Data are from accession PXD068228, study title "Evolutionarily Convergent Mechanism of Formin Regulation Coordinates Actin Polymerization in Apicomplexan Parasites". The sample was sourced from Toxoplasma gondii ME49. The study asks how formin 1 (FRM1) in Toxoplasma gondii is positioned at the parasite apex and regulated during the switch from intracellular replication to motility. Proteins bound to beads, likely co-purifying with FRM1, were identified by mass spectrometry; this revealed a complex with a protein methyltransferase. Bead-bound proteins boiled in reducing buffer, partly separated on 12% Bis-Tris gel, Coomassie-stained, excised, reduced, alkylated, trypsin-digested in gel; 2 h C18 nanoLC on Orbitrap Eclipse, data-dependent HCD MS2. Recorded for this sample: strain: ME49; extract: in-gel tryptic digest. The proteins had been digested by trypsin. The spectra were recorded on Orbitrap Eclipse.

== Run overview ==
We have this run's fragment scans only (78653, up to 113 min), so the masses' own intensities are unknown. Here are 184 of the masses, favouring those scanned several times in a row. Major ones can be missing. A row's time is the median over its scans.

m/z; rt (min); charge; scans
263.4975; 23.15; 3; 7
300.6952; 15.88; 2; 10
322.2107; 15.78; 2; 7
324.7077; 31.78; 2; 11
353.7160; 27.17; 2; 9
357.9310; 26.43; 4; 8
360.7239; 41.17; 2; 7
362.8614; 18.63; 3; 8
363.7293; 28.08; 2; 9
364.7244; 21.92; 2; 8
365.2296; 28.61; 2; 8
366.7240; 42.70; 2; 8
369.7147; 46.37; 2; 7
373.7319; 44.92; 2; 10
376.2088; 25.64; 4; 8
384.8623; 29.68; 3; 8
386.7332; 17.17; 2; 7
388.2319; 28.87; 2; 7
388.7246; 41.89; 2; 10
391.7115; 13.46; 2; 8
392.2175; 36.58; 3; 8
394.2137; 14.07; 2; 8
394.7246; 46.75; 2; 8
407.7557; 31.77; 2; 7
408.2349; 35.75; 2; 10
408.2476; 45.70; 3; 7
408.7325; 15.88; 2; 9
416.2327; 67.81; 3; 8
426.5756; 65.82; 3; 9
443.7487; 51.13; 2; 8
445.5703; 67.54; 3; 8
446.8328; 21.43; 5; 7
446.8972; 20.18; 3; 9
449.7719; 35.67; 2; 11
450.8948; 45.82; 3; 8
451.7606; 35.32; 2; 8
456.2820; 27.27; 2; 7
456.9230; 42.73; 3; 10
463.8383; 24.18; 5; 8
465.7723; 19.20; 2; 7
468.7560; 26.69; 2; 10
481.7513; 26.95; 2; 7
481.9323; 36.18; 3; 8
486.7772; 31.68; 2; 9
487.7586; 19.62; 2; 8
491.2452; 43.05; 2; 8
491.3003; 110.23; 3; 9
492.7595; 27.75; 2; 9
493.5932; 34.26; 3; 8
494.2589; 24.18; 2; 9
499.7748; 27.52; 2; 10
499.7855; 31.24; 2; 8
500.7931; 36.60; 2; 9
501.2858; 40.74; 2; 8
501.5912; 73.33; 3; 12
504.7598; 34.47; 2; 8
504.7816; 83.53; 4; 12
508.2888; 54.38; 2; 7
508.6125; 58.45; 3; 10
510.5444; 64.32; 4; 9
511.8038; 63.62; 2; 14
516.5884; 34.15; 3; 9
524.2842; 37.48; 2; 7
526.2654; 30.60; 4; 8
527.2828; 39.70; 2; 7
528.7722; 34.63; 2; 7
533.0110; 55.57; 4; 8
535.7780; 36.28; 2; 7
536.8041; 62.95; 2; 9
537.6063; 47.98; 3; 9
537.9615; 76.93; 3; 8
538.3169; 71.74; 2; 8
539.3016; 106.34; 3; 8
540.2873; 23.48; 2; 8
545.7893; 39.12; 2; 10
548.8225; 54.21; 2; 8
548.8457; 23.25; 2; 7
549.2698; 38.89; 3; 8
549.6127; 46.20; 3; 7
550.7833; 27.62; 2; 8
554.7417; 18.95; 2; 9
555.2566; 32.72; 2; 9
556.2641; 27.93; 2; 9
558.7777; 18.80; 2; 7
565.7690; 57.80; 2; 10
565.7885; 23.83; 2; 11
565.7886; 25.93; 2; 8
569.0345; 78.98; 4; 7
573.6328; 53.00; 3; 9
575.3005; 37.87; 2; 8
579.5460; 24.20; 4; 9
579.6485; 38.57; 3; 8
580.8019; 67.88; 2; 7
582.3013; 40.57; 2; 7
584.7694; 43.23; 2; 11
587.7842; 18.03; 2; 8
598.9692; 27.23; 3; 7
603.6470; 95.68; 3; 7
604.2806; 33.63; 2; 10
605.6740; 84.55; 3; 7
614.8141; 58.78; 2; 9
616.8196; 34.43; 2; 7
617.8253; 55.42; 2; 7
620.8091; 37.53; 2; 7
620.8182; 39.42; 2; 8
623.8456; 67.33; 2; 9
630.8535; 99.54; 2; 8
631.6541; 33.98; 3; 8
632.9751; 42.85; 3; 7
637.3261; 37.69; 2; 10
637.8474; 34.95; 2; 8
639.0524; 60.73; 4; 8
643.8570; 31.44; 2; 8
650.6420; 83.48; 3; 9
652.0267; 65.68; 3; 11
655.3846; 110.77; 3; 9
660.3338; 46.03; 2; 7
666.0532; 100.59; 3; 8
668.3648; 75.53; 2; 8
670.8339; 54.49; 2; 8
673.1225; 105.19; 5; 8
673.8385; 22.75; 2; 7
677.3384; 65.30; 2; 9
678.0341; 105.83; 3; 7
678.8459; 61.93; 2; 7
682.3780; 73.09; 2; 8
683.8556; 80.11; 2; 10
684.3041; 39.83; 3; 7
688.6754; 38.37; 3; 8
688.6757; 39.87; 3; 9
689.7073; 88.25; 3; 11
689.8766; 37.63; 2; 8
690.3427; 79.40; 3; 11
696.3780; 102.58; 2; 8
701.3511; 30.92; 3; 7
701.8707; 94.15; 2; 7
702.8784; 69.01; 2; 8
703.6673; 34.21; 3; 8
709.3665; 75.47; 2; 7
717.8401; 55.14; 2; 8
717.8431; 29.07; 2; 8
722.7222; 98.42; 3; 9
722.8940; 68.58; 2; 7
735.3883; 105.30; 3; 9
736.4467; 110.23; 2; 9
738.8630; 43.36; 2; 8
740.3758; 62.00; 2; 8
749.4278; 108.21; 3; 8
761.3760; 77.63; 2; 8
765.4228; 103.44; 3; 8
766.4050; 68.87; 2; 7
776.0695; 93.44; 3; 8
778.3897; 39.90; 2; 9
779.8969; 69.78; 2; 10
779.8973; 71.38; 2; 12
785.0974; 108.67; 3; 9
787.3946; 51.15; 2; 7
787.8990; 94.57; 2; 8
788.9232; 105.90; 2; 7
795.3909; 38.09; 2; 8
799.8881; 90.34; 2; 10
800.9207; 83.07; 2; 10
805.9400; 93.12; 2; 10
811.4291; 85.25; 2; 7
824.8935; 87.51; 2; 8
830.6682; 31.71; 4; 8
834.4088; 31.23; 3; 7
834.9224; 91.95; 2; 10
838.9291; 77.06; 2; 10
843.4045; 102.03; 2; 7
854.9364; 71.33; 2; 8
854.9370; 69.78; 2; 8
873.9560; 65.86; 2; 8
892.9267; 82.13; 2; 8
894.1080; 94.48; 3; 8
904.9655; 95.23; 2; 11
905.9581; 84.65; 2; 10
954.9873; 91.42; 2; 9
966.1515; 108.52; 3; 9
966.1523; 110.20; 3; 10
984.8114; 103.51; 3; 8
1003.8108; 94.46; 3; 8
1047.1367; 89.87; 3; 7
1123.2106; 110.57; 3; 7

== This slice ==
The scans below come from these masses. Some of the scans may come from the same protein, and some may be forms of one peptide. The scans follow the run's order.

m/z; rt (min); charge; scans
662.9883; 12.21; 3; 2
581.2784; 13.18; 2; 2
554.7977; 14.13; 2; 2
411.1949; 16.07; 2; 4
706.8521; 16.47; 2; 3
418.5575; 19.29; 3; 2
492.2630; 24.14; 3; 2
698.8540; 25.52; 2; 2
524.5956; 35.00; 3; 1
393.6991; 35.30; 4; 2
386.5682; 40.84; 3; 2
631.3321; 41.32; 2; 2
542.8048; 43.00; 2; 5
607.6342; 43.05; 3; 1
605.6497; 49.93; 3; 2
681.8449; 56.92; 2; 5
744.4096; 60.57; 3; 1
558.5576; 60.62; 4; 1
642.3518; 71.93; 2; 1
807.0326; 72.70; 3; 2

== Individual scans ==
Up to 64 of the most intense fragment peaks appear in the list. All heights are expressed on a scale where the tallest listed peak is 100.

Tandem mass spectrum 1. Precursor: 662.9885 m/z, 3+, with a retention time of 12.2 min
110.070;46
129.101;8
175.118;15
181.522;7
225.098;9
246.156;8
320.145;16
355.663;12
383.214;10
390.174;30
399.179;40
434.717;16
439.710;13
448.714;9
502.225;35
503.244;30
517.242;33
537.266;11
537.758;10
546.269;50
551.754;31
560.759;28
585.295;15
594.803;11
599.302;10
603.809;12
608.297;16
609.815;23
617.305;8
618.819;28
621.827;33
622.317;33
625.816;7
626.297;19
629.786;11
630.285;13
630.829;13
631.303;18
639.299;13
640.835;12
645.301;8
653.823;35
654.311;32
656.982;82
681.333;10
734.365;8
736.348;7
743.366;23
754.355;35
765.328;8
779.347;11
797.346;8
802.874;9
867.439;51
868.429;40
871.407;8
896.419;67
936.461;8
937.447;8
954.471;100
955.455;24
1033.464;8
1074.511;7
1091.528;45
Fragment annotation: 175.118 (y(1)); 246.156 (y(2)); 383.214 (y(3)); 626.297 (y(5)); 754.355 (y(6)); 867.439 (y(7)); 954.471 (y(8)); 1091.528 (y(9)); 546.269 (y(9)^2+); 743.366 (y(13)^2+); 502.225 (b(4)); 320.145 (b(5)^2+); 355.663 (b(6)^2+); 797.346 (b(7)); 399.179 (b(7)^2+); 896.419 (b(8)); 448.714 (b(8)^2+); 517.242 (b(9)^2+); 560.759 (b(10)^2+); 617.305 (b(11)^2+); 681.333 (b(12)^2+); 802.874 (b(14)^2+); 871.407 (b(15)^2+); 736.348 (y(6)-H2O); 936.461 (y(8)-H2O); 937.447 (y(8)-NH3); 1074.511 (y(9)-NH3); 537.266 (y(9)-H2O^2+); 537.758 (y(9)-NH3^2+); 734.365 (y(13)-H2O^2+); 779.347 (b(7)-H2O); 390.174 (b(7)-H2O^2+); 439.710 (b(8)-H2O^2+); 551.754 (b(10)-H2O^2+); 868.429 (a(8)); 656.982 (precursor-H2O^3+); 225.098 (internal-HS); 110.070 (Imm-H)
Candidate: RTEDHASVHSIQNEHAR
Conf.: almost certain, 99%

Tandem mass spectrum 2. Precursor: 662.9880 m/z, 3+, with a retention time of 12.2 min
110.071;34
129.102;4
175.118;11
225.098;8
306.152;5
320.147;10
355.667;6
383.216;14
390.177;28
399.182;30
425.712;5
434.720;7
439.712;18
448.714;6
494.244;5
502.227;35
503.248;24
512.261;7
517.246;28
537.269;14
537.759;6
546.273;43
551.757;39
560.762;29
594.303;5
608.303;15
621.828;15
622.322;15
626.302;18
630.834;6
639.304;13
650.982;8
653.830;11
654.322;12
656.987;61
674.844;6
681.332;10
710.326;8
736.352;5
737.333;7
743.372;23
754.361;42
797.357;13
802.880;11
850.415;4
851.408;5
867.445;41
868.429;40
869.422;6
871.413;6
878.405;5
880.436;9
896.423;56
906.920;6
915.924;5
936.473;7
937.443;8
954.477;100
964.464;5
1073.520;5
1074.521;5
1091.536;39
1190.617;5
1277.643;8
The same precursor as scan 1 and at about the same time. The peaks in common include scan 1's y(3), y(5), y(6), y(7), y(8), y(9), y(9)^2+ and y(13)^2+.
Fragment annotation: 175.118 (y(1)); 383.216 (y(3)); 512.261 (y(4)); 626.302 (y(5)); 754.361 (y(6)); 867.445 (y(7)); 954.477 (y(8)); 1091.536 (y(9)); 546.273 (y(9)^2+); 1190.617 (y(10)); 1277.643 (y(11)); 674.844 (y(12)^2+); 743.372 (y(13)^2+); 915.924 (y(16)^2+); 502.227 (b(4)); 320.147 (b(5)^2+); 710.326 (b(6)); 355.667 (b(6)^2+); 797.357 (b(7)); 399.182 (b(7)^2+); 896.423 (b(8)); 448.714 (b(8)^2+); 517.246 (b(9)^2+); 560.762 (b(10)^2+); 681.332 (b(12)^2+); 802.880 (b(14)^2+); 871.413 (b(15)^2+); 906.920 (b(16)^2+); 494.244 (y(4)-H2O); 736.352 (y(6)-H2O); 737.333 (y(6)-NH3); 850.415 (y(7)-NH3); 425.712 (y(7)-NH3^2+); 936.473 (y(8)-H2O); 937.443 (y(8)-NH3); 1073.520 (y(9)-H2O); 1074.521 (y(9)-NH3); 537.269 (y(9)-H2O^2+); 537.759 (y(9)-NH3^2+); 390.177 (b(7)-H2O^2+); 878.405 (b(8)-H2O); 439.712 (b(8)-H2O^2+); 551.757 (b(10)-H2O^2+); 608.303 (b(11)-H2O^2+); 868.429 (a(8)); 656.987 (precursor-H2O^3+); 225.098 (internal-HS); 110.071 (Imm-H)
Candidate: RTEDHASVHSIQNEHAR
Conf.: almost certain, 99%

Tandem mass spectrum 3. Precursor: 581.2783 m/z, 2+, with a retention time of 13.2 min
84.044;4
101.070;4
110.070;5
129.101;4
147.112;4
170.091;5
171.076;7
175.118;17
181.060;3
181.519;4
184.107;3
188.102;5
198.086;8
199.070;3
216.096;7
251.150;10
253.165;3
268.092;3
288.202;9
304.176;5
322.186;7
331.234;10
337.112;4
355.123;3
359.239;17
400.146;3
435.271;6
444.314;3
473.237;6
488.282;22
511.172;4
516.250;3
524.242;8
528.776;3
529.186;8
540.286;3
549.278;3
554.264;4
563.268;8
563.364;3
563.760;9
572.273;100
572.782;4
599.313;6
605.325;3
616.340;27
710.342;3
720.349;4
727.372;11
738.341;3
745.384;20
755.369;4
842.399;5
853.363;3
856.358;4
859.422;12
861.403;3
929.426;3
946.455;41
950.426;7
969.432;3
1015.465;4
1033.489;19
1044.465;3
Fragment annotation: 175.118 (y(1)); 288.202 (y(2)); 359.239 (y(3)); 488.282 (y(4)); 616.340 (y(5)); 745.384 (y(6)); 859.422 (y(7)); 946.455 (y(8)); 1033.489 (y(9)); 216.096 (b(2)); 599.313 (y(5)-NH3); 727.372 (y(6)-H2O); 842.399 (y(7)-NH3); 929.426 (y(8)-NH3); 198.086 (b(2)-H2O); 199.070 (b(2)-NH3); 400.146 (b(4)-NH3); 529.186 (b(5)-NH3); 969.432 (b(9)-H2O); 101.070 (a(1)); 188.102 (a(2)); 572.273 (precursor-H2O^2+); 84.044 (Imm-E-H2O)
Candidate: QSSNEQEALR
Conf.: almost certain, 99%

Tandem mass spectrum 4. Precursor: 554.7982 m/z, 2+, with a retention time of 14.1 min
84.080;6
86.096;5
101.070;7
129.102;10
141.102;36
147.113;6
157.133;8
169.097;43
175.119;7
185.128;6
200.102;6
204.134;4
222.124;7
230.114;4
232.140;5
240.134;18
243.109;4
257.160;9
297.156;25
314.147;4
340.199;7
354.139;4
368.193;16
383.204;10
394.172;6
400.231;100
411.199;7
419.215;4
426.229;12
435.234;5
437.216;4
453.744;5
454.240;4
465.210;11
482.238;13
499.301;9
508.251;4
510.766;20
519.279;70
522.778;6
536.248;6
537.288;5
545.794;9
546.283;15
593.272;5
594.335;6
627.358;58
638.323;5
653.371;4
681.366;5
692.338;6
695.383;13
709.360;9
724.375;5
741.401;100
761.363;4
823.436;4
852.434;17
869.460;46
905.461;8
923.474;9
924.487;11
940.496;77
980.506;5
Fragment annotation: 175.119 (y(1)); 232.140 (y(2)); 400.231 (y(4)); 499.301 (y(5)); 627.358 (y(7)); 741.401 (y(8)); 869.460 (y(9)); 435.234 (y(9)^2+); 940.496 (y(10)); 519.279 (y(11)^2+); 169.097 (b(2)); 240.134 (b(3)); 368.193 (b(4)); 482.238 (b(5)); 709.360 (b(8)); 383.204 (y(4)-NH3); 724.375 (y(8)-NH3); 852.434 (y(9)-NH3); 923.474 (y(10)-NH3); 510.766 (y(11)-NH3^2+); 222.124 (b(3)-H2O); 465.210 (b(5)-NH3); 536.248 (b(6)-NH3); 593.272 (b(7)-NH3); 692.338 (b(8)-NH3); 141.102 (a(2)); 340.199 (a(4)); 454.240 (a(5)); 681.366 (a(8)); 545.794 (precursor-H2O^2+); 546.283 (precursor-NH3^2+); 200.102 (internal-AQ); 243.109 (internal-QN); 297.156 (internal-PAQ); 314.147 (internal-AQN); 411.199 (internal-PAQN); 101.070 (Imm-Q)
Candidate: APAQNAGVPAGR
Conf.: almost certain, 99%

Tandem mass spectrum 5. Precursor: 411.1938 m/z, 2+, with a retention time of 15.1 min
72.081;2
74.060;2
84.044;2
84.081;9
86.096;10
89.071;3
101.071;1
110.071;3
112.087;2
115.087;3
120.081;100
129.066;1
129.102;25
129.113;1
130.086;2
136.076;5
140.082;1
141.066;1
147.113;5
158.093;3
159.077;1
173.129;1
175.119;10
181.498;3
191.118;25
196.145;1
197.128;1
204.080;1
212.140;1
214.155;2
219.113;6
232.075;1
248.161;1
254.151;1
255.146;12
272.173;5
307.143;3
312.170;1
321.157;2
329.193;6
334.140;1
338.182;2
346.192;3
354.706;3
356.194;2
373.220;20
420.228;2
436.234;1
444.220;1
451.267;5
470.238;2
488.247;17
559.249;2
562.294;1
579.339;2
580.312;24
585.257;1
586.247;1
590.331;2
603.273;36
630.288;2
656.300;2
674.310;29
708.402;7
Fragment annotation: 175.119 (y(1)); 272.173 (y(2)); 373.220 (y(3)); 488.247 (y(4)); 603.273 (y(5)); 674.310 (y(6)); 219.113 (b(2)); 334.140 (b(3)); 158.093 (y(1)-NH3); 255.146 (y(2)-NH3); 356.194 (y(3)-NH3); 470.238 (y(4)-H2O); 585.257 (y(5)-H2O); 586.247 (y(5)-NH3); 656.300 (y(6)-H2O); 191.118 (a(2)); 74.060 (Imm-T); 112.087 (Imm-R-NH3); 120.081 (Imm-F); 129.113 (Imm-R)
Candidate: FADDTPR
Conf.: almost certain, 99%

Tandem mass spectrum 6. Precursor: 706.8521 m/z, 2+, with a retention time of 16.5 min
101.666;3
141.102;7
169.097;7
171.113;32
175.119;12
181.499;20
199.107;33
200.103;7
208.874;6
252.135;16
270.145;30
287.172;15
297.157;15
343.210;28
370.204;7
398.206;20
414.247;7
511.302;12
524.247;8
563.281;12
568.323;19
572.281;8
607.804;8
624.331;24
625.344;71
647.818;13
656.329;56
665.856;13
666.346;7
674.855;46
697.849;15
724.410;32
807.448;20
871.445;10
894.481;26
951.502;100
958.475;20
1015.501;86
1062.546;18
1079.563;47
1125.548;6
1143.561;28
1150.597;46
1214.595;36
Fragment annotation: 175.119 (y(1)); 343.210 (y(3)); 414.247 (y(4)); 511.302 (y(5)); 568.323 (y(6)); 625.344 (y(7)); 724.410 (y(8)); 871.445 (y(9)); 958.475 (y(10)); 1015.501 (y(11)); 1143.561 (y(12)); 572.281 (y(12)^2+); 1214.595 (y(13)); 607.804 (y(13)^2+); 656.329 (y(14)^2+); 199.107 (b(2)); 270.145 (b(3)); 398.206 (b(4)); 807.448 (y(9)-CH4SO); 894.481 (y(10)-CH4SO); 951.502 (y(11)-CH4SO); 1079.563 (y(12)-CH4SO); 1125.548 (y(12)-H2O); 563.281 (y(12)-H2O^2+); 1150.597 (y(13)-CH4SO); 624.331 (y(14)-CH4SO^2+); 647.818 (y(14)-NH3^2+); 252.135 (b(3)-H2O); 524.247 (b(6)-H2O); 171.113 (a(2)); 674.855 (precursor-CH4SO^2+); 697.849 (precursor-H2O^2+); 141.102 (internal-PA-CO); 169.097 (internal-PA); 200.103 (internal-AQ); 297.157 (internal-PAQ)
Candidate: TPAQGSM[Oxidation]VGGPAPAR
Conf.: almost certain, 99%

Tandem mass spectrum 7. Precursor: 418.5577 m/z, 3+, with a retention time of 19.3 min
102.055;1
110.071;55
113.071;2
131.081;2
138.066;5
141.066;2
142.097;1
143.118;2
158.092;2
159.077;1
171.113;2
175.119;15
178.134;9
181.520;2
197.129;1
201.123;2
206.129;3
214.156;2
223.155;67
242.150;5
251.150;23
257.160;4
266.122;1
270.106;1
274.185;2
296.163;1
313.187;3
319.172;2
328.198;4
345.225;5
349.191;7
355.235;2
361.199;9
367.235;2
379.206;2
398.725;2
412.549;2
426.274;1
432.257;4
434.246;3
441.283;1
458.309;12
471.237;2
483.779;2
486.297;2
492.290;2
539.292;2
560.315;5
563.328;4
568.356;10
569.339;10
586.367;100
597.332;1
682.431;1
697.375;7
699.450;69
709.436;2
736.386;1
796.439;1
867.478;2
Fragment annotation: 175.119 (y(1)); 319.172 (y(3)); 432.257 (y(4)); 560.315 (y(5)); 697.375 (y(6)); 349.191 (y(6)^2+); 796.439 (y(7)); 398.725 (y(7)^2+); 867.478 (y(8)); 434.246 (y(8)^2+); 483.779 (y(9)^2+); 159.077 (b(2)); 158.092 (y(1)-NH3); 141.066 (b(2)-H2O); 270.106 (b(3)-H2O); 131.081 (a(2)); 102.055 (Imm-E); 110.071 (Imm-H)
Candidate: GTEVAVHQLGSR
Conf.: almost certain, 99%
Probably mixed in: HIQLAVR (2+), giving 251.150 (b(2)); 274.185 (y(2)); 345.225 (y(3)); 379.206 (b(3)); 458.309 (y(4)); 492.290 (b(4)); 563.328 (b(5)); 586.367 (y(5)); 699.450 (y(6))

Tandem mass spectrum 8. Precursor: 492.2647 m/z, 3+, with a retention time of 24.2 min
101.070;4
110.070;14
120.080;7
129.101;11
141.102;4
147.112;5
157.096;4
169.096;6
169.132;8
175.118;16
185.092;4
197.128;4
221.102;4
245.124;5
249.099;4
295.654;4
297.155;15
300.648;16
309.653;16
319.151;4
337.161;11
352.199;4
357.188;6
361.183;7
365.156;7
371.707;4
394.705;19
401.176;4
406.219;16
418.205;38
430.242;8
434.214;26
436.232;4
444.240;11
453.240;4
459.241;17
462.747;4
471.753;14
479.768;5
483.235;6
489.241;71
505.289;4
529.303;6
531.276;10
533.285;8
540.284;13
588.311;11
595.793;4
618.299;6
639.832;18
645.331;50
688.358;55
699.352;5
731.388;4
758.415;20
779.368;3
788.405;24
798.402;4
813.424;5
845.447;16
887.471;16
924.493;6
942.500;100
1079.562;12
Fragment annotation: 175.118 (y(1)); 361.183 (y(3)); 418.205 (y(4)); 489.241 (y(5)); 245.124 (y(5)^2+); 588.311 (y(6)); 645.331 (y(7)); 758.415 (y(8)); 845.447 (y(9)); 942.500 (y(10)); 471.753 (y(10)^2+); 1079.562 (y(11)); 540.284 (y(11)^2+); 639.832 (y(13)^2+); 688.358 (y(14)^2+); 459.241 (y(14)^3+); 197.128 (b(2)); 533.285 (b(5)); 887.471 (b(9)); 444.240 (b(9)^2+); 401.176 (y(4)-NH3); 924.493 (y(10)-H2O); 462.747 (y(10)-H2O^2+); 531.276 (y(11)-H2O^2+); 699.352 (b(7)-H2O); 813.424 (b(8)-NH3); 169.132 (a(2)); 505.289 (a(5)); 129.101 (internal-GV-CO); 141.102 (internal-PA-CO); 157.096 (internal-GV); 169.096 (internal-PA); 185.092 (internal-PS); 297.155 (internal-PAQ); 337.161 (internal-AQH); 434.214 (internal-PAQH); 618.299 (internal-PAQHPS); 101.070 (Imm-Q); 110.070 (Imm-H)
Candidate: VPAQHPSLGVAGGER
Conf.: almost certain, 99%

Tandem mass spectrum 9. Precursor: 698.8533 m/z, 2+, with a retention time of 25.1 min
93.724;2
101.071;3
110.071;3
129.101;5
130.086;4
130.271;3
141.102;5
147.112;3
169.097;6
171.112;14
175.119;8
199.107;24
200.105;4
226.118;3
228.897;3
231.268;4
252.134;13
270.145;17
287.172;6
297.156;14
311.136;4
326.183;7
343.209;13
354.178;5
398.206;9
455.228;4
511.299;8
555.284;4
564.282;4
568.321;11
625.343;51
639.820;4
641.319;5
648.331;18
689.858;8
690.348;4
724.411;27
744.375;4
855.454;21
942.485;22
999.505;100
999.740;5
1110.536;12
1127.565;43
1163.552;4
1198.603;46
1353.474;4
Compared with scan 6, this peptide measures about 16.00 Da lighter. Shared peaks include scan 6's b(3), b(4), y(1), y(3), y(5), y(6), y(7) and y(8). Shifted by that mass, divided by the ion's charge: scan 6's y(9) to 855.454, y(10) to 942.485, y(11) to 999.505, y(12) to 1127.565, y(12)^2+ to 564.282.
Fragment annotation: 175.119 (y(1)); 343.209 (y(3)); 511.299 (y(5)); 568.321 (y(6)); 625.343 (y(7)); 724.411 (y(8)); 855.454 (y(9)); 942.485 (y(10)); 999.505 (y(11)); 1127.565 (y(12)); 564.282 (y(12)^2+); 1198.603 (y(13)); 648.331 (y(14)^2+); 199.107 (b(2)); 270.145 (b(3)); 398.206 (b(4)); 455.228 (b(5)); 326.183 (y(3)-NH3); 1110.536 (y(12)-NH3); 555.284 (y(12)-H2O^2+); 639.820 (y(14)-NH3^2+); 252.134 (b(3)-H2O); 171.112 (a(2)); 690.348 (precursor-NH3^2+); 141.102 (internal-PA-CO); 169.097 (internal-PA); 200.105 (internal-AQ); 226.118 (internal-GPA); 297.156 (internal-PAQ); 354.178 (internal-PAQG); 101.071 (Imm-Q)
Candidate: TPAQGSMVGGPAPAR
Conf.: almost certain, 99%

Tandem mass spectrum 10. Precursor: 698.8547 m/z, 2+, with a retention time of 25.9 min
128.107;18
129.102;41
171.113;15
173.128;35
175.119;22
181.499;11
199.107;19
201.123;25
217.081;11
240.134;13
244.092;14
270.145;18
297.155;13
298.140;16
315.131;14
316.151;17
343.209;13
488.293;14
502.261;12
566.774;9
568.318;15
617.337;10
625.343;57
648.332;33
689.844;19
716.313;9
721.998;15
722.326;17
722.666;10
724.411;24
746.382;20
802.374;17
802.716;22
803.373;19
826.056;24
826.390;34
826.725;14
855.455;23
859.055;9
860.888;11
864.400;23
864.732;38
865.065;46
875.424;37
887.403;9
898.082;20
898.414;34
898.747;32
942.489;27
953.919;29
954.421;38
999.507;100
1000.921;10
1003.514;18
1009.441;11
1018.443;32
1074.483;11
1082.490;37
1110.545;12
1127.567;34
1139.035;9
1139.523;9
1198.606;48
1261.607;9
Same precursor as scan 9. The peaks in common include scan 9's y(7), y(8), y(9), y(10), y(11), y(12), y(13) and y(14)^2+.
Fragment annotation: 175.119 (y(1)); 343.209 (y(3)); 568.318 (y(6)); 625.343 (y(7)); 724.411 (y(8)); 855.455 (y(9)); 942.489 (y(10)); 999.507 (y(11)); 1127.567 (y(12)); 1198.606 (y(13)); 648.332 (y(14)^2+); 199.107 (b(2)); 270.145 (b(3)); 1110.545 (y(12)-NH3); 171.113 (a(2)); 689.844 (precursor-H2O^2+); 240.134 (internal-APA); 297.155 (internal-PAQ)
Candidate: TPAQGSMVGGPAPAR
Conf.: almost certain, 99%

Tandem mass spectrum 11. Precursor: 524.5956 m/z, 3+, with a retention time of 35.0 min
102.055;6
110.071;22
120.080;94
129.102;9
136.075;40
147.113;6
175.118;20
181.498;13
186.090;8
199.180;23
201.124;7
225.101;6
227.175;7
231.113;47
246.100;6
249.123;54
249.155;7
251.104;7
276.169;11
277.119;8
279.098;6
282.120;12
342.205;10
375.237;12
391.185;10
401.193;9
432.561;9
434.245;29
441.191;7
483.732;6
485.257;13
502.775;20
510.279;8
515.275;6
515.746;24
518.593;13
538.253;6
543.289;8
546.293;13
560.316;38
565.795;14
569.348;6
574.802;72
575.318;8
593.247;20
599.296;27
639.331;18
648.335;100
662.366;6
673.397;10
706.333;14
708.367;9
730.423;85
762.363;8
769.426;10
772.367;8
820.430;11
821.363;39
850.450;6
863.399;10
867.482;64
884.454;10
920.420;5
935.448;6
Fragment annotation: 175.118 (y(1)); 276.169 (y(2)); 375.237 (y(3)); 560.316 (y(5)); 673.397 (y(6)); 730.423 (y(7)); 867.482 (y(8)); 434.245 (y(8)^2+); 502.775 (y(9)^2+); 546.293 (y(10)^2+); 574.802 (y(11)^2+); 648.335 (y(12)^2+); 432.561 (y(12)^3+); 277.119 (b(2)); 543.289 (y(5)-NH3); 850.450 (y(8)-NH3); 565.795 (y(11)-H2O^2+); 639.331 (y(12)-H2O^2+); 441.191 (b(8)-H2O^2+); 102.055 (a(1)); 249.123 (a(2)); 518.593 (precursor-H2O^3+); 186.090 (internal-GQ); 201.124 (internal-VT); 225.101 (internal-SH); 282.120 (internal-GSH); 110.071 (Imm-H); 120.080 (Imm-F)
Candidate: EFFGSHHGLGQVTR
Conf.: almost certain, 99%

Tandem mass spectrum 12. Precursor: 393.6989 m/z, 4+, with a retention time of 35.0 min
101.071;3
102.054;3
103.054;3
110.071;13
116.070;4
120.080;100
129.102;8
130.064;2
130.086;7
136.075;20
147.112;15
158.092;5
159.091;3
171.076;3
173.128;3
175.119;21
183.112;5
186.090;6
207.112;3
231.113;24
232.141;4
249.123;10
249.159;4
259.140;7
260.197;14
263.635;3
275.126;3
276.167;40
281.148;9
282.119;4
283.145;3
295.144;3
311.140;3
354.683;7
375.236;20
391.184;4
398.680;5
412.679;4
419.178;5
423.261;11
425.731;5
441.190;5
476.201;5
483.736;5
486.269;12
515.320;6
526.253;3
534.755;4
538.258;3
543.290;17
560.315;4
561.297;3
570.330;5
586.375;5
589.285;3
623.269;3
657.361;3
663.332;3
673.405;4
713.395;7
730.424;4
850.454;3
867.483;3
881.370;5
Same neutral mass as scan 11, at another charge and at about the same time. The peaks in common include scan 11's y(1), y(2), y(3), y(5), y(6), y(7) and y(8).
Fragment annotation: 175.119 (y(1)); 276.167 (y(2)); 375.236 (y(3)); 560.315 (y(5)); 673.405 (y(6)); 730.424 (y(7)); 867.483 (y(8)); 158.092 (y(1)-NH3); 259.140 (y(2)-NH3); 486.269 (y(4)-NH3); 543.290 (y(5)-NH3); 713.395 (y(7)-NH3); 850.454 (y(8)-NH3); 425.731 (y(8)-NH3^2+); 412.679 (b(7)-H2O^2+); 881.370 (b(8)-H2O); 441.190 (b(8)-H2O^2+); 102.054 (a(1)); 249.123 (a(2)); 275.126 (internal-HH); 282.119 (internal-GSH); 295.144 (internal-FF); 419.178 (internal-GSHH); 101.071 (Imm-Q); 110.071 (Imm-H); 120.080 (Imm-F)
Candidate: EFFGSHHGLGQVTR
Conf.: almost certain, 99%

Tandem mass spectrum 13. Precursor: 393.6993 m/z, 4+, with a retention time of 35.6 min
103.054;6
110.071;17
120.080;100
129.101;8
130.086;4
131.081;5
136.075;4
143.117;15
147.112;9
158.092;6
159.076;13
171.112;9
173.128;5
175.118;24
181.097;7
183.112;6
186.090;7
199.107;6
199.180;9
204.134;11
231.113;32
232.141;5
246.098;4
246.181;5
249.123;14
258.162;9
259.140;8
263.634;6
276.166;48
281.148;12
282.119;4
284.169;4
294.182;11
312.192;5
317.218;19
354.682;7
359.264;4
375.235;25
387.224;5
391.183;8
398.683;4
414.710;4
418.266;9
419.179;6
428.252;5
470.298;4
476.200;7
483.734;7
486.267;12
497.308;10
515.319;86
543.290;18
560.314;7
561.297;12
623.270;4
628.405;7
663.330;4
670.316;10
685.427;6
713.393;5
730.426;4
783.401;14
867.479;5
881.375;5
The same precursor as scan 12. Shared peaks include that scan's y(1), y(2), y(3), y(5), y(7) and y(8).
Fragment annotation: 175.118 (y(1)); 276.166 (y(2)); 375.235 (y(3)); 560.314 (y(5)); 730.426 (y(7)); 867.479 (y(8)); 158.092 (y(1)-NH3); 259.140 (y(2)-NH3); 486.267 (y(4)-NH3); 543.290 (y(5)-NH3); 713.393 (y(7)-NH3); 881.375 (b(8)-H2O); 249.123 (a(2)); 282.119 (internal-GSH); 419.179 (internal-GSHH); 110.071 (Imm-H); 120.080 (Imm-F)
Candidate: EFFGSHHGLGQVTR
Conf.: highly likely, 90%

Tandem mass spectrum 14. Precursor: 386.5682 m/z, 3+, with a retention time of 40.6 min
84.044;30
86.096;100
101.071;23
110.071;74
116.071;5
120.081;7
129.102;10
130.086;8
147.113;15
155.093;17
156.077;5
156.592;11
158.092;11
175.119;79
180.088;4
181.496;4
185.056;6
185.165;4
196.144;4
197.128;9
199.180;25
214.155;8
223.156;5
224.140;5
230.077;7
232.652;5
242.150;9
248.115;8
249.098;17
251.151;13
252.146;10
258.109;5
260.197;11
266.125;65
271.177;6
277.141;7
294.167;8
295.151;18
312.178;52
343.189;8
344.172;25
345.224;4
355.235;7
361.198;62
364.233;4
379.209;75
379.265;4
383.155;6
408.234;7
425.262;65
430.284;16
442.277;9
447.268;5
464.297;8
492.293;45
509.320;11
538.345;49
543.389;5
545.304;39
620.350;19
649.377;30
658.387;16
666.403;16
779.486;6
Fragment annotation: 175.119 (y(1)); 312.178 (y(2)); 156.592 (y(2)^2+); 425.262 (y(3)); 538.345 (y(4)); 666.403 (y(5)); 779.486 (y(6)); 266.125 (b(2)); 379.209 (b(3)); 492.293 (b(4)); 620.350 (b(5)); 158.092 (y(1)-NH3); 294.167 (y(2)-H2O); 295.151 (y(2)-NH3); 408.234 (y(3)-NH3); 649.377 (y(5)-NH3); 248.115 (b(2)-H2O); 249.098 (b(2)-NH3); 361.198 (b(3)-H2O); 464.297 (a(4)); 214.155 (internal-QL-CO); 223.156 (internal-LH-CO); 242.150 (internal-QL); 251.151 (internal-LH); 355.235 (internal-QLL); 364.233 (internal-LLH); 84.044 (Imm-Q-NH3); 86.096 (Imm-L/I); 101.071 (Imm-Q); 110.071 (Imm-H)
Candidate: HQLLQLLHR
Conf.: almost certain, 99%

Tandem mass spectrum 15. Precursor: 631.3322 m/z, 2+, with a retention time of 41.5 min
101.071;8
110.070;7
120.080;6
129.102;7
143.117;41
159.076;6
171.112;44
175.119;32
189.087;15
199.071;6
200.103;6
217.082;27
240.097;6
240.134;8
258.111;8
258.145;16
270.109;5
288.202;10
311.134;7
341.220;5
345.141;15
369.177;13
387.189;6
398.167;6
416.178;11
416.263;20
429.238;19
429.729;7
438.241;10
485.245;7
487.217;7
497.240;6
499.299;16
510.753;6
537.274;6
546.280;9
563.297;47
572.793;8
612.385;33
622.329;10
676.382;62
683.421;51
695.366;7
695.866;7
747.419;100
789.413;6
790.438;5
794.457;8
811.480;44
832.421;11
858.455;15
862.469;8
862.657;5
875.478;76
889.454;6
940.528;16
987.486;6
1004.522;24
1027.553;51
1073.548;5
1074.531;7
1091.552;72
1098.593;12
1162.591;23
Fragment annotation: 175.119 (y(1)); 288.202 (y(2)); 416.263 (y(3)); 563.297 (y(4)); 676.382 (y(5)); 747.419 (y(6)); 875.478 (y(7)); 438.241 (y(7)^2+); 1004.522 (y(8)); 1091.552 (y(9)); 546.280 (y(9)^2+); 1162.591 (y(10)); 171.112 (b(2)); 258.145 (b(3)); 387.189 (b(4)); 499.299 (y(4)-CH4SO); 612.385 (y(5)-CH4SO); 683.421 (y(6)-CH4SO); 811.480 (y(7)-CH4SO); 858.455 (y(7)-NH3); 429.729 (y(7)-NH3^2+); 940.528 (y(8)-CH4SO); 987.486 (y(8)-NH3); 1027.553 (y(9)-CH4SO); 1073.548 (y(9)-H2O); 1074.531 (y(9)-NH3); 537.274 (y(9)-H2O^2+); 1098.593 (y(10)-CH4SO); 572.793 (y(10)-H2O^2+); 240.134 (b(3)-H2O); 369.177 (b(4)-H2O); 497.240 (b(5)-H2O); 143.117 (a(2)); 622.329 (precursor-H2O^2+); 159.076 (internal-AS); 189.087 (internal-SE-CO); 199.071 (internal-SE-H2O); 200.103 (internal-QA); 217.082 (internal-SE); 240.097 (internal-EQ-H2O); 258.111 (internal-EQ); 345.141 (internal-SEQ); 416.178 (internal-ASEQ); 101.071 (Imm-Q)
Candidate: VASEQALM[Oxidation]QLR
Conf.: almost certain, 99%

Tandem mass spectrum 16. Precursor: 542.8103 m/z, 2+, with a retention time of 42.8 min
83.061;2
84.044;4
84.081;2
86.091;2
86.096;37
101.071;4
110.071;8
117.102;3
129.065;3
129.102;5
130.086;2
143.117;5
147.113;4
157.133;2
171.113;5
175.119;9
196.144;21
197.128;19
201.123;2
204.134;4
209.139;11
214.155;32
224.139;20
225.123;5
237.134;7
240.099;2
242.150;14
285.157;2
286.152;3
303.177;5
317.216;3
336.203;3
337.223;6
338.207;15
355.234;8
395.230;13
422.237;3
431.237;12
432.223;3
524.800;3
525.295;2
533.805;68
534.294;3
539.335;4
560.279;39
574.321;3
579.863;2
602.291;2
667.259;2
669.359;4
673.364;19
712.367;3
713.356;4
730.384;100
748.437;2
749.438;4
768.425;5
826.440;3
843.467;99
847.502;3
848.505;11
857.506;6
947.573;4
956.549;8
Fragment annotation: 175.119 (y(1)); 303.177 (y(2)); 431.237 (y(3)); 560.279 (y(4)); 673.364 (y(5)); 730.384 (y(6)); 843.467 (y(7)); 422.237 (y(7)^2+); 956.549 (y(8)); 242.150 (b(2)); 355.234 (b(3)); 286.152 (y(2)-NH3); 712.367 (y(6)-H2O); 713.356 (y(6)-NH3); 826.440 (y(7)-NH3); 224.139 (b(2)-H2O); 225.123 (b(2)-NH3); 337.223 (b(3)-H2O); 338.207 (b(3)-NH3); 395.230 (b(4)-NH3); 101.071 (a(1)); 214.155 (a(2)); 533.805 (precursor-H2O^2+); 534.294 (precursor-NH3^2+); 143.117 (internal-LG-CO); 171.113 (internal-LG); 84.044 (Imm-E-H2O); 86.096 (Imm-L/I)
Candidate: QLLGLEQQR
Conf.: almost certain, 99%
Probably mixed in: HVVFGQVLGK (2+), giving 147.113 (y(1)); 204.134 (y(2)); 237.134 (b(2)); 317.216 (y(3)); 336.203 (b(3)); 748.437 (y(7)); 847.502 (y(8))

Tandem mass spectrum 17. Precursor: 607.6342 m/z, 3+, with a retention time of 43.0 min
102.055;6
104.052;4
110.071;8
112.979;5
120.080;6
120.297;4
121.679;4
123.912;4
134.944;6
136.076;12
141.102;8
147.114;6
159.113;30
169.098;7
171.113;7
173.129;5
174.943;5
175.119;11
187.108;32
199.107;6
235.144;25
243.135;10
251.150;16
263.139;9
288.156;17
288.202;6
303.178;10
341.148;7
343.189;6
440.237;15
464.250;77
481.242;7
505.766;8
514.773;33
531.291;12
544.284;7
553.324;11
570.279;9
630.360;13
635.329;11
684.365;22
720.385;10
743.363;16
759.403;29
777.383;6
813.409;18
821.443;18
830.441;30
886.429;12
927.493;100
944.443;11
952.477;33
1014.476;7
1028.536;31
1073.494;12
Fragment annotation: 175.119 (y(1)); 303.178 (y(2)); 440.237 (y(3)); 553.324 (y(4)); 684.365 (y(5)); 813.409 (y(6)); 944.443 (y(7)); 1073.494 (y(8)); 251.150 (b(2)); 635.329 (b(5)); 102.055 (Imm-E); 104.052 (Imm-M); 110.071 (Imm-H)
Candidate: LHQQQLEMEMLHQR
Conf.: almost certain, 99%
Probably mixed in: SVTPAEVNELR (2+), giving 187.108 (b(2)); 288.156 (b(3)); 288.202 (y(2)); 531.291 (y(4)); 630.360 (y(5)); 759.403 (y(6)); 830.441 (y(7)); 927.493 (y(8)); 1028.536 (y(9))

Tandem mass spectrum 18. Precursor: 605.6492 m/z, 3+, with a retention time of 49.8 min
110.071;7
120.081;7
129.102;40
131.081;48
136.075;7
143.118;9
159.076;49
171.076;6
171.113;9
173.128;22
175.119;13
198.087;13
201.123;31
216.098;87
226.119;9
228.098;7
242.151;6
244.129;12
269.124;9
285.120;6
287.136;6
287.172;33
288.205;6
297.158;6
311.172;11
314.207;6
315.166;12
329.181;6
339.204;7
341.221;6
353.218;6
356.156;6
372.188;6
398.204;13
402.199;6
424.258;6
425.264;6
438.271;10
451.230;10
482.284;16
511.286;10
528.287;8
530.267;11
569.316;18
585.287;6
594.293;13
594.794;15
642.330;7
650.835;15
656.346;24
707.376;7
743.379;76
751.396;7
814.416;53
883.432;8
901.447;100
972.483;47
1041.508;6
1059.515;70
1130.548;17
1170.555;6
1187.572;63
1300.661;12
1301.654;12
Fragment annotation: 175.119 (y(1)); 288.205 (y(2)); 425.264 (y(3)); 482.284 (y(4)); 569.316 (y(5)); 656.346 (y(6)); 743.379 (y(7)); 814.416 (y(8)); 901.447 (y(9)); 451.230 (y(9)^2+); 972.483 (y(10)); 1059.515 (y(11)); 530.267 (y(11)^2+); 1130.548 (y(12)); 1187.572 (y(13)); 594.293 (y(13)^2+); 1300.661 (y(14)); 650.835 (y(14)^2+); 707.376 (y(15)^2+); 159.076 (b(2)); 216.098 (b(3)); 315.166 (b(4)); 402.199 (b(5)); 883.432 (y(9)-H2O); 1041.508 (y(11)-H2O); 1170.555 (y(13)-NH3); 585.287 (y(13)-H2O^2+); 198.087 (b(3)-H2O); 297.158 (b(4)-H2O); 131.081 (a(2)); 287.172 (a(4)); 143.118 (internal-LG-CO); 171.113 (internal-LG); 173.128 (internal-SL-CO); 201.123 (internal-SL); 226.119 (internal-GVS-H2O); 242.151 (internal-LGA); 244.129 (internal-GVS); 287.136 (internal-GASA); 314.207 (internal-SLL); 329.181 (internal-LGAS); 110.071 (Imm-H); 594.794 (y(13)^2+ M+1); 1301.654 (y(14) M+1)
Candidate: SAGVSLLGASASASSSGHLR
Conf.: almost certain, 99%

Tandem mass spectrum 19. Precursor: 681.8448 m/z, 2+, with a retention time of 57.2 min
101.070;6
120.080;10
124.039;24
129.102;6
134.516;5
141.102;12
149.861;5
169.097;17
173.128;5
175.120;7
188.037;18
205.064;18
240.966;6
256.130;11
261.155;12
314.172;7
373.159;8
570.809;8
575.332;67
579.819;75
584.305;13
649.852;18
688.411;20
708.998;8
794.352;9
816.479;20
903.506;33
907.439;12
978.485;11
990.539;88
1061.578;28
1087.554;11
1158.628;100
Fragment annotation: 175.120 (y(1)); 575.332 (y(5)); 688.411 (y(6)); 816.479 (y(7)); 903.506 (y(8)); 990.539 (y(9)); 1061.578 (y(10)); 1158.628 (y(11)); 579.819 (y(11)^2+); 205.064 (b(2)); 373.159 (b(4)); 570.809 (y(11)-H2O^2+); 649.852 (precursor-CH4SO^2+); 141.102 (internal-PA-CO); 169.097 (internal-PA); 256.130 (internal-PAS); 584.305 (internal-PASSQL); 101.070 (Imm-Q); 120.080 (Imm-F)
Candidate: GM[Oxidation]PASSQLPGVFR
Conf.: almost certain, 99%

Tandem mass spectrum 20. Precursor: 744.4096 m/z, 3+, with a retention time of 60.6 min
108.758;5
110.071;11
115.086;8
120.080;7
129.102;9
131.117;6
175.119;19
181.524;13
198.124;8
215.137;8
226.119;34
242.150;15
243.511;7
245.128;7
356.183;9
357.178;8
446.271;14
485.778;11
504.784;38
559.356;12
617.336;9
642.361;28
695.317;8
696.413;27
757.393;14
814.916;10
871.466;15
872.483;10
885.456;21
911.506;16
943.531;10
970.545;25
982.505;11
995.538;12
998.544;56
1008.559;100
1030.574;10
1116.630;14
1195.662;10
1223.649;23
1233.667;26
Fragment annotation: 175.119 (y(1)); 446.271 (y(4)); 559.356 (y(5)); 696.413 (y(6)); 911.506 (y(8)); 1008.559 (y(9)); 504.784 (y(9)^2+); 1233.667 (y(11)); 617.336 (y(11)^2+); 995.538 (y(17)^2+); 242.150 (b(2)); 357.178 (b(3)); 885.456 (b(7)); 998.544 (b(8)); 1223.649 (b(10)); 245.128 (y(2)-NH3); 970.545 (a(8)); 1195.662 (a(10)); 198.124 (internal-PQ-CO); 226.119 (internal-PQ); 110.071 (Imm-H); 120.080 (Imm-F)
Candidate: LQDQRPFLPQPSQHLLASR
Conf.: almost certain, 99%

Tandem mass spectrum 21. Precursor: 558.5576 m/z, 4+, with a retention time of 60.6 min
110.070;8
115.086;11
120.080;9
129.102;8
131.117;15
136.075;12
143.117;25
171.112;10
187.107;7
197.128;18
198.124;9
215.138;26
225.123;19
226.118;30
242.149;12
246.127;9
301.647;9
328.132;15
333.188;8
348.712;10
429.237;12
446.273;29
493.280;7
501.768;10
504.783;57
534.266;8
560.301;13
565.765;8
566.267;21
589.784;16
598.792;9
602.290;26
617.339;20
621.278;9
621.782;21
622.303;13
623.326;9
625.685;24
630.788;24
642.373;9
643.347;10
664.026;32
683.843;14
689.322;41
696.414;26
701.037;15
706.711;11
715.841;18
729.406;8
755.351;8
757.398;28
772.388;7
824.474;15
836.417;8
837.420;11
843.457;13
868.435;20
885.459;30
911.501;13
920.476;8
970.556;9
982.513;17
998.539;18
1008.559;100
The same neutral mass as scan 20, at another charge and at about the same time. Recurring here: scan 20's b(7), b(8), y(4), y(6), y(8), y(9), y(9)^2+ and y(11)^2+.
Fragment annotation: 333.188 (y(3)); 446.273 (y(4)); 696.414 (y(6)); 348.712 (y(6)^2+); 824.474 (y(7)); 911.501 (y(8)); 1008.559 (y(9)); 504.783 (y(9)^2+); 617.339 (y(11)^2+); 625.685 (y(16)^3+); 664.026 (y(17)^3+); 706.711 (y(18)^3+); 242.149 (b(2)); 885.459 (b(7)); 998.539 (b(8)); 560.301 (y(10)-NH3^2+); 225.123 (b(2)-NH3); 623.326 (b(5)-H2O); 868.435 (b(7)-NH3); 198.124 (internal-PQ-CO); 226.118 (internal-PQ); 110.070 (Imm-H); 120.080 (Imm-F)
Candidate: LQDQRPFLPQPSQHLLASR
Conf.: almost certain, 99%

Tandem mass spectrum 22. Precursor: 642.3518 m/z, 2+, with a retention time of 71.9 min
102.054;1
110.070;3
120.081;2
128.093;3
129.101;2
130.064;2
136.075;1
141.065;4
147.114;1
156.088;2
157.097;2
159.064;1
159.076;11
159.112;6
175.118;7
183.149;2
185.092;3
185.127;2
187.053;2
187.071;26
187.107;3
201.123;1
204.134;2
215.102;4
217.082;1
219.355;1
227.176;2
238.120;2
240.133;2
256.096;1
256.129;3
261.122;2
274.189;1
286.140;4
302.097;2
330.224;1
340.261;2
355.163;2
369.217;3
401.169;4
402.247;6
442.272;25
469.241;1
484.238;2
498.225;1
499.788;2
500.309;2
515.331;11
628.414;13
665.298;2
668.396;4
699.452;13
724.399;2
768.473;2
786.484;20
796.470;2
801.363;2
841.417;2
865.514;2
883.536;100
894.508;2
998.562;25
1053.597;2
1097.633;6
Fragment annotation: 175.118 (y(1)); 274.189 (y(2)); 402.247 (y(3)); 515.331 (y(4)); 628.414 (y(5)); 699.452 (y(6)); 786.484 (y(7)); 883.536 (y(8)); 442.272 (y(8)^2+); 998.562 (y(9)); 499.788 (y(9)^2+); 1097.633 (y(10)); 187.071 (b(2)); 286.140 (b(3)); 401.169 (b(4)); 498.225 (b(5)); 768.473 (y(7)-H2O); 159.076 (a(2)); 157.097 (internal-PS-CO); 185.092 (internal-PS); 185.127 (internal-AL); 187.107 (internal-VD-CO); 215.102 (internal-VD); 227.176 (internal-LI); 238.120 (internal-PSA-H2O); 256.129 (internal-PSA); 102.054 (Imm-E)
Candidate: GEVDPSALIQVR
Conf.: almost certain, 99%

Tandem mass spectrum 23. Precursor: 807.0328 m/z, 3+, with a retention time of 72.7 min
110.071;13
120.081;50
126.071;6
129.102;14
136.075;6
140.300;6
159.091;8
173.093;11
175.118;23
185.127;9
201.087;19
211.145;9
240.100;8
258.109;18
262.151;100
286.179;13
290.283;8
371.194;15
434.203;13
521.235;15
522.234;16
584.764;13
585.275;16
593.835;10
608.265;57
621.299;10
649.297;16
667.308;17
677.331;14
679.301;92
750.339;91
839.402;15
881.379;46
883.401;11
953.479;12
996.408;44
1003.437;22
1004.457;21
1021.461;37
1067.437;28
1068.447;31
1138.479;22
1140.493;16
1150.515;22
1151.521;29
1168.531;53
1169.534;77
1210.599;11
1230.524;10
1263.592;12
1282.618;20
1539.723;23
Fragment annotation: 175.118 (y(1)); 262.151 (y(2)); 434.203 (y(4)); 521.235 (y(5)); 608.265 (y(6)); 679.301 (y(7)); 750.339 (y(8)); 881.379 (y(9)); 996.408 (y(10)); 1067.437 (y(11)); 1138.479 (y(12)); 201.087 (b(2)); 667.308 (b(6)); 1021.461 (b(10)); 1168.531 (b(11)); 584.764 (b(11)^2+); 649.297 (b(6)-H2O); 1150.515 (b(11)-H2O); 1263.592 (b(12)-H2O); 173.093 (a(2)); 185.127 (internal-LA); 240.100 (internal-GEA-H2O); 258.109 (internal-GEA); 371.194 (internal-LAAD); 110.071 (Imm-H); 120.081 (Imm-F); 1068.447 (y(11) M+1); 1151.521 (b(11)-H2O M+1); 1169.534 (b(11) M+1)
Candidate: EAELSHPGEAFLAADMAASSGDSR
Conf.: almost certain, 99%

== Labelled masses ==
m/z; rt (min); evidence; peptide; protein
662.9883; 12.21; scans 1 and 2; RTEDHASVHSIQNEHAR; GYF domain-containing protein (A0A125YK80)
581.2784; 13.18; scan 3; QSSNEQEALR; GYF domain-containing protein (A0A125YK80)
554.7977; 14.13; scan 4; APAQNAGVPAGR; GYF domain-containing protein (A0A125YK80)
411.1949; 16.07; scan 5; FADDTPR; GYF domain-containing protein (A0A125YK80)
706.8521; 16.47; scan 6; TPAQGSM[Oxidation]VGGPAPAR; GYF domain-containing protein (A0A125YK80)
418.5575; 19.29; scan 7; GTEVAVHQLGSR; GYF domain-containing protein (A0A125YK80)
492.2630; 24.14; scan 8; VPAQHPSLGVAGGER; GYF domain-containing protein (A0A125YK80)
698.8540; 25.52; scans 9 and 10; TPAQGSMVGGPAPAR; GYF domain-containing protein (A0A125YK80)
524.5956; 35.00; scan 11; EFFGSHHGLGQVTR; GYF domain-containing protein (A0A125YK80)
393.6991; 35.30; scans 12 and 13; EFFGSHHGLGQVTR; GYF domain-containing protein (A0A125YK80)
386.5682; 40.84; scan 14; HQLLQLLHR; GYF domain-containing protein (A0A125YK80)
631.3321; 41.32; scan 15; VASEQALM[Oxidation]QLR; GYF domain-containing protein (A0A125YK80)
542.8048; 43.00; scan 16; QLLGLEQQR; GYF domain-containing protein (A0A125YK80)
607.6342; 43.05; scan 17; LHQQQLEMEMLHQR; GYF domain-containing protein (A0A125YK80)
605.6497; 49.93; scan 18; SAGVSLLGASASASSSGHLR; GYF domain-containing protein (A0A125YK80)
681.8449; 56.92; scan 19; GM[Oxidation]PASSQLPGVFR; GYF domain-containing protein (A0A125YK80)
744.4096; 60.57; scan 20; LQDQRPFLPQPSQHLLASR; GYF domain-containing protein (A0A125YK80)
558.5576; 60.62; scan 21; LQDQRPFLPQPSQHLLASR; GYF domain-containing protein (A0A125YK80)
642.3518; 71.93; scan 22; GEVDPSALIQVR; GYF domain-containing protein (A0A125YK80)
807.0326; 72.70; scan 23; EAELSHPGEAFLAADMAASSGDSR; GYF domain-containing protein (A0A125YK80)

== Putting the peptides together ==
- Scans 1, 2, 3, 4, 5, 6, 7, 8, 9, 10, 11, 12, 13, 14, 15, 16, 17, 18, 19, 20, 21, 22 and 23: 17 peptides of GYF domain-containing protein (TGME49_298610, A0A125YK80). These scans cover residues 1066-1089, 1144-1155, 1261-1269, 1278-1345, 1352-1363, 1377-1417, 1431-1440, 1479-1485, 1554-1567 and 1576-1611 of its 2331 residues.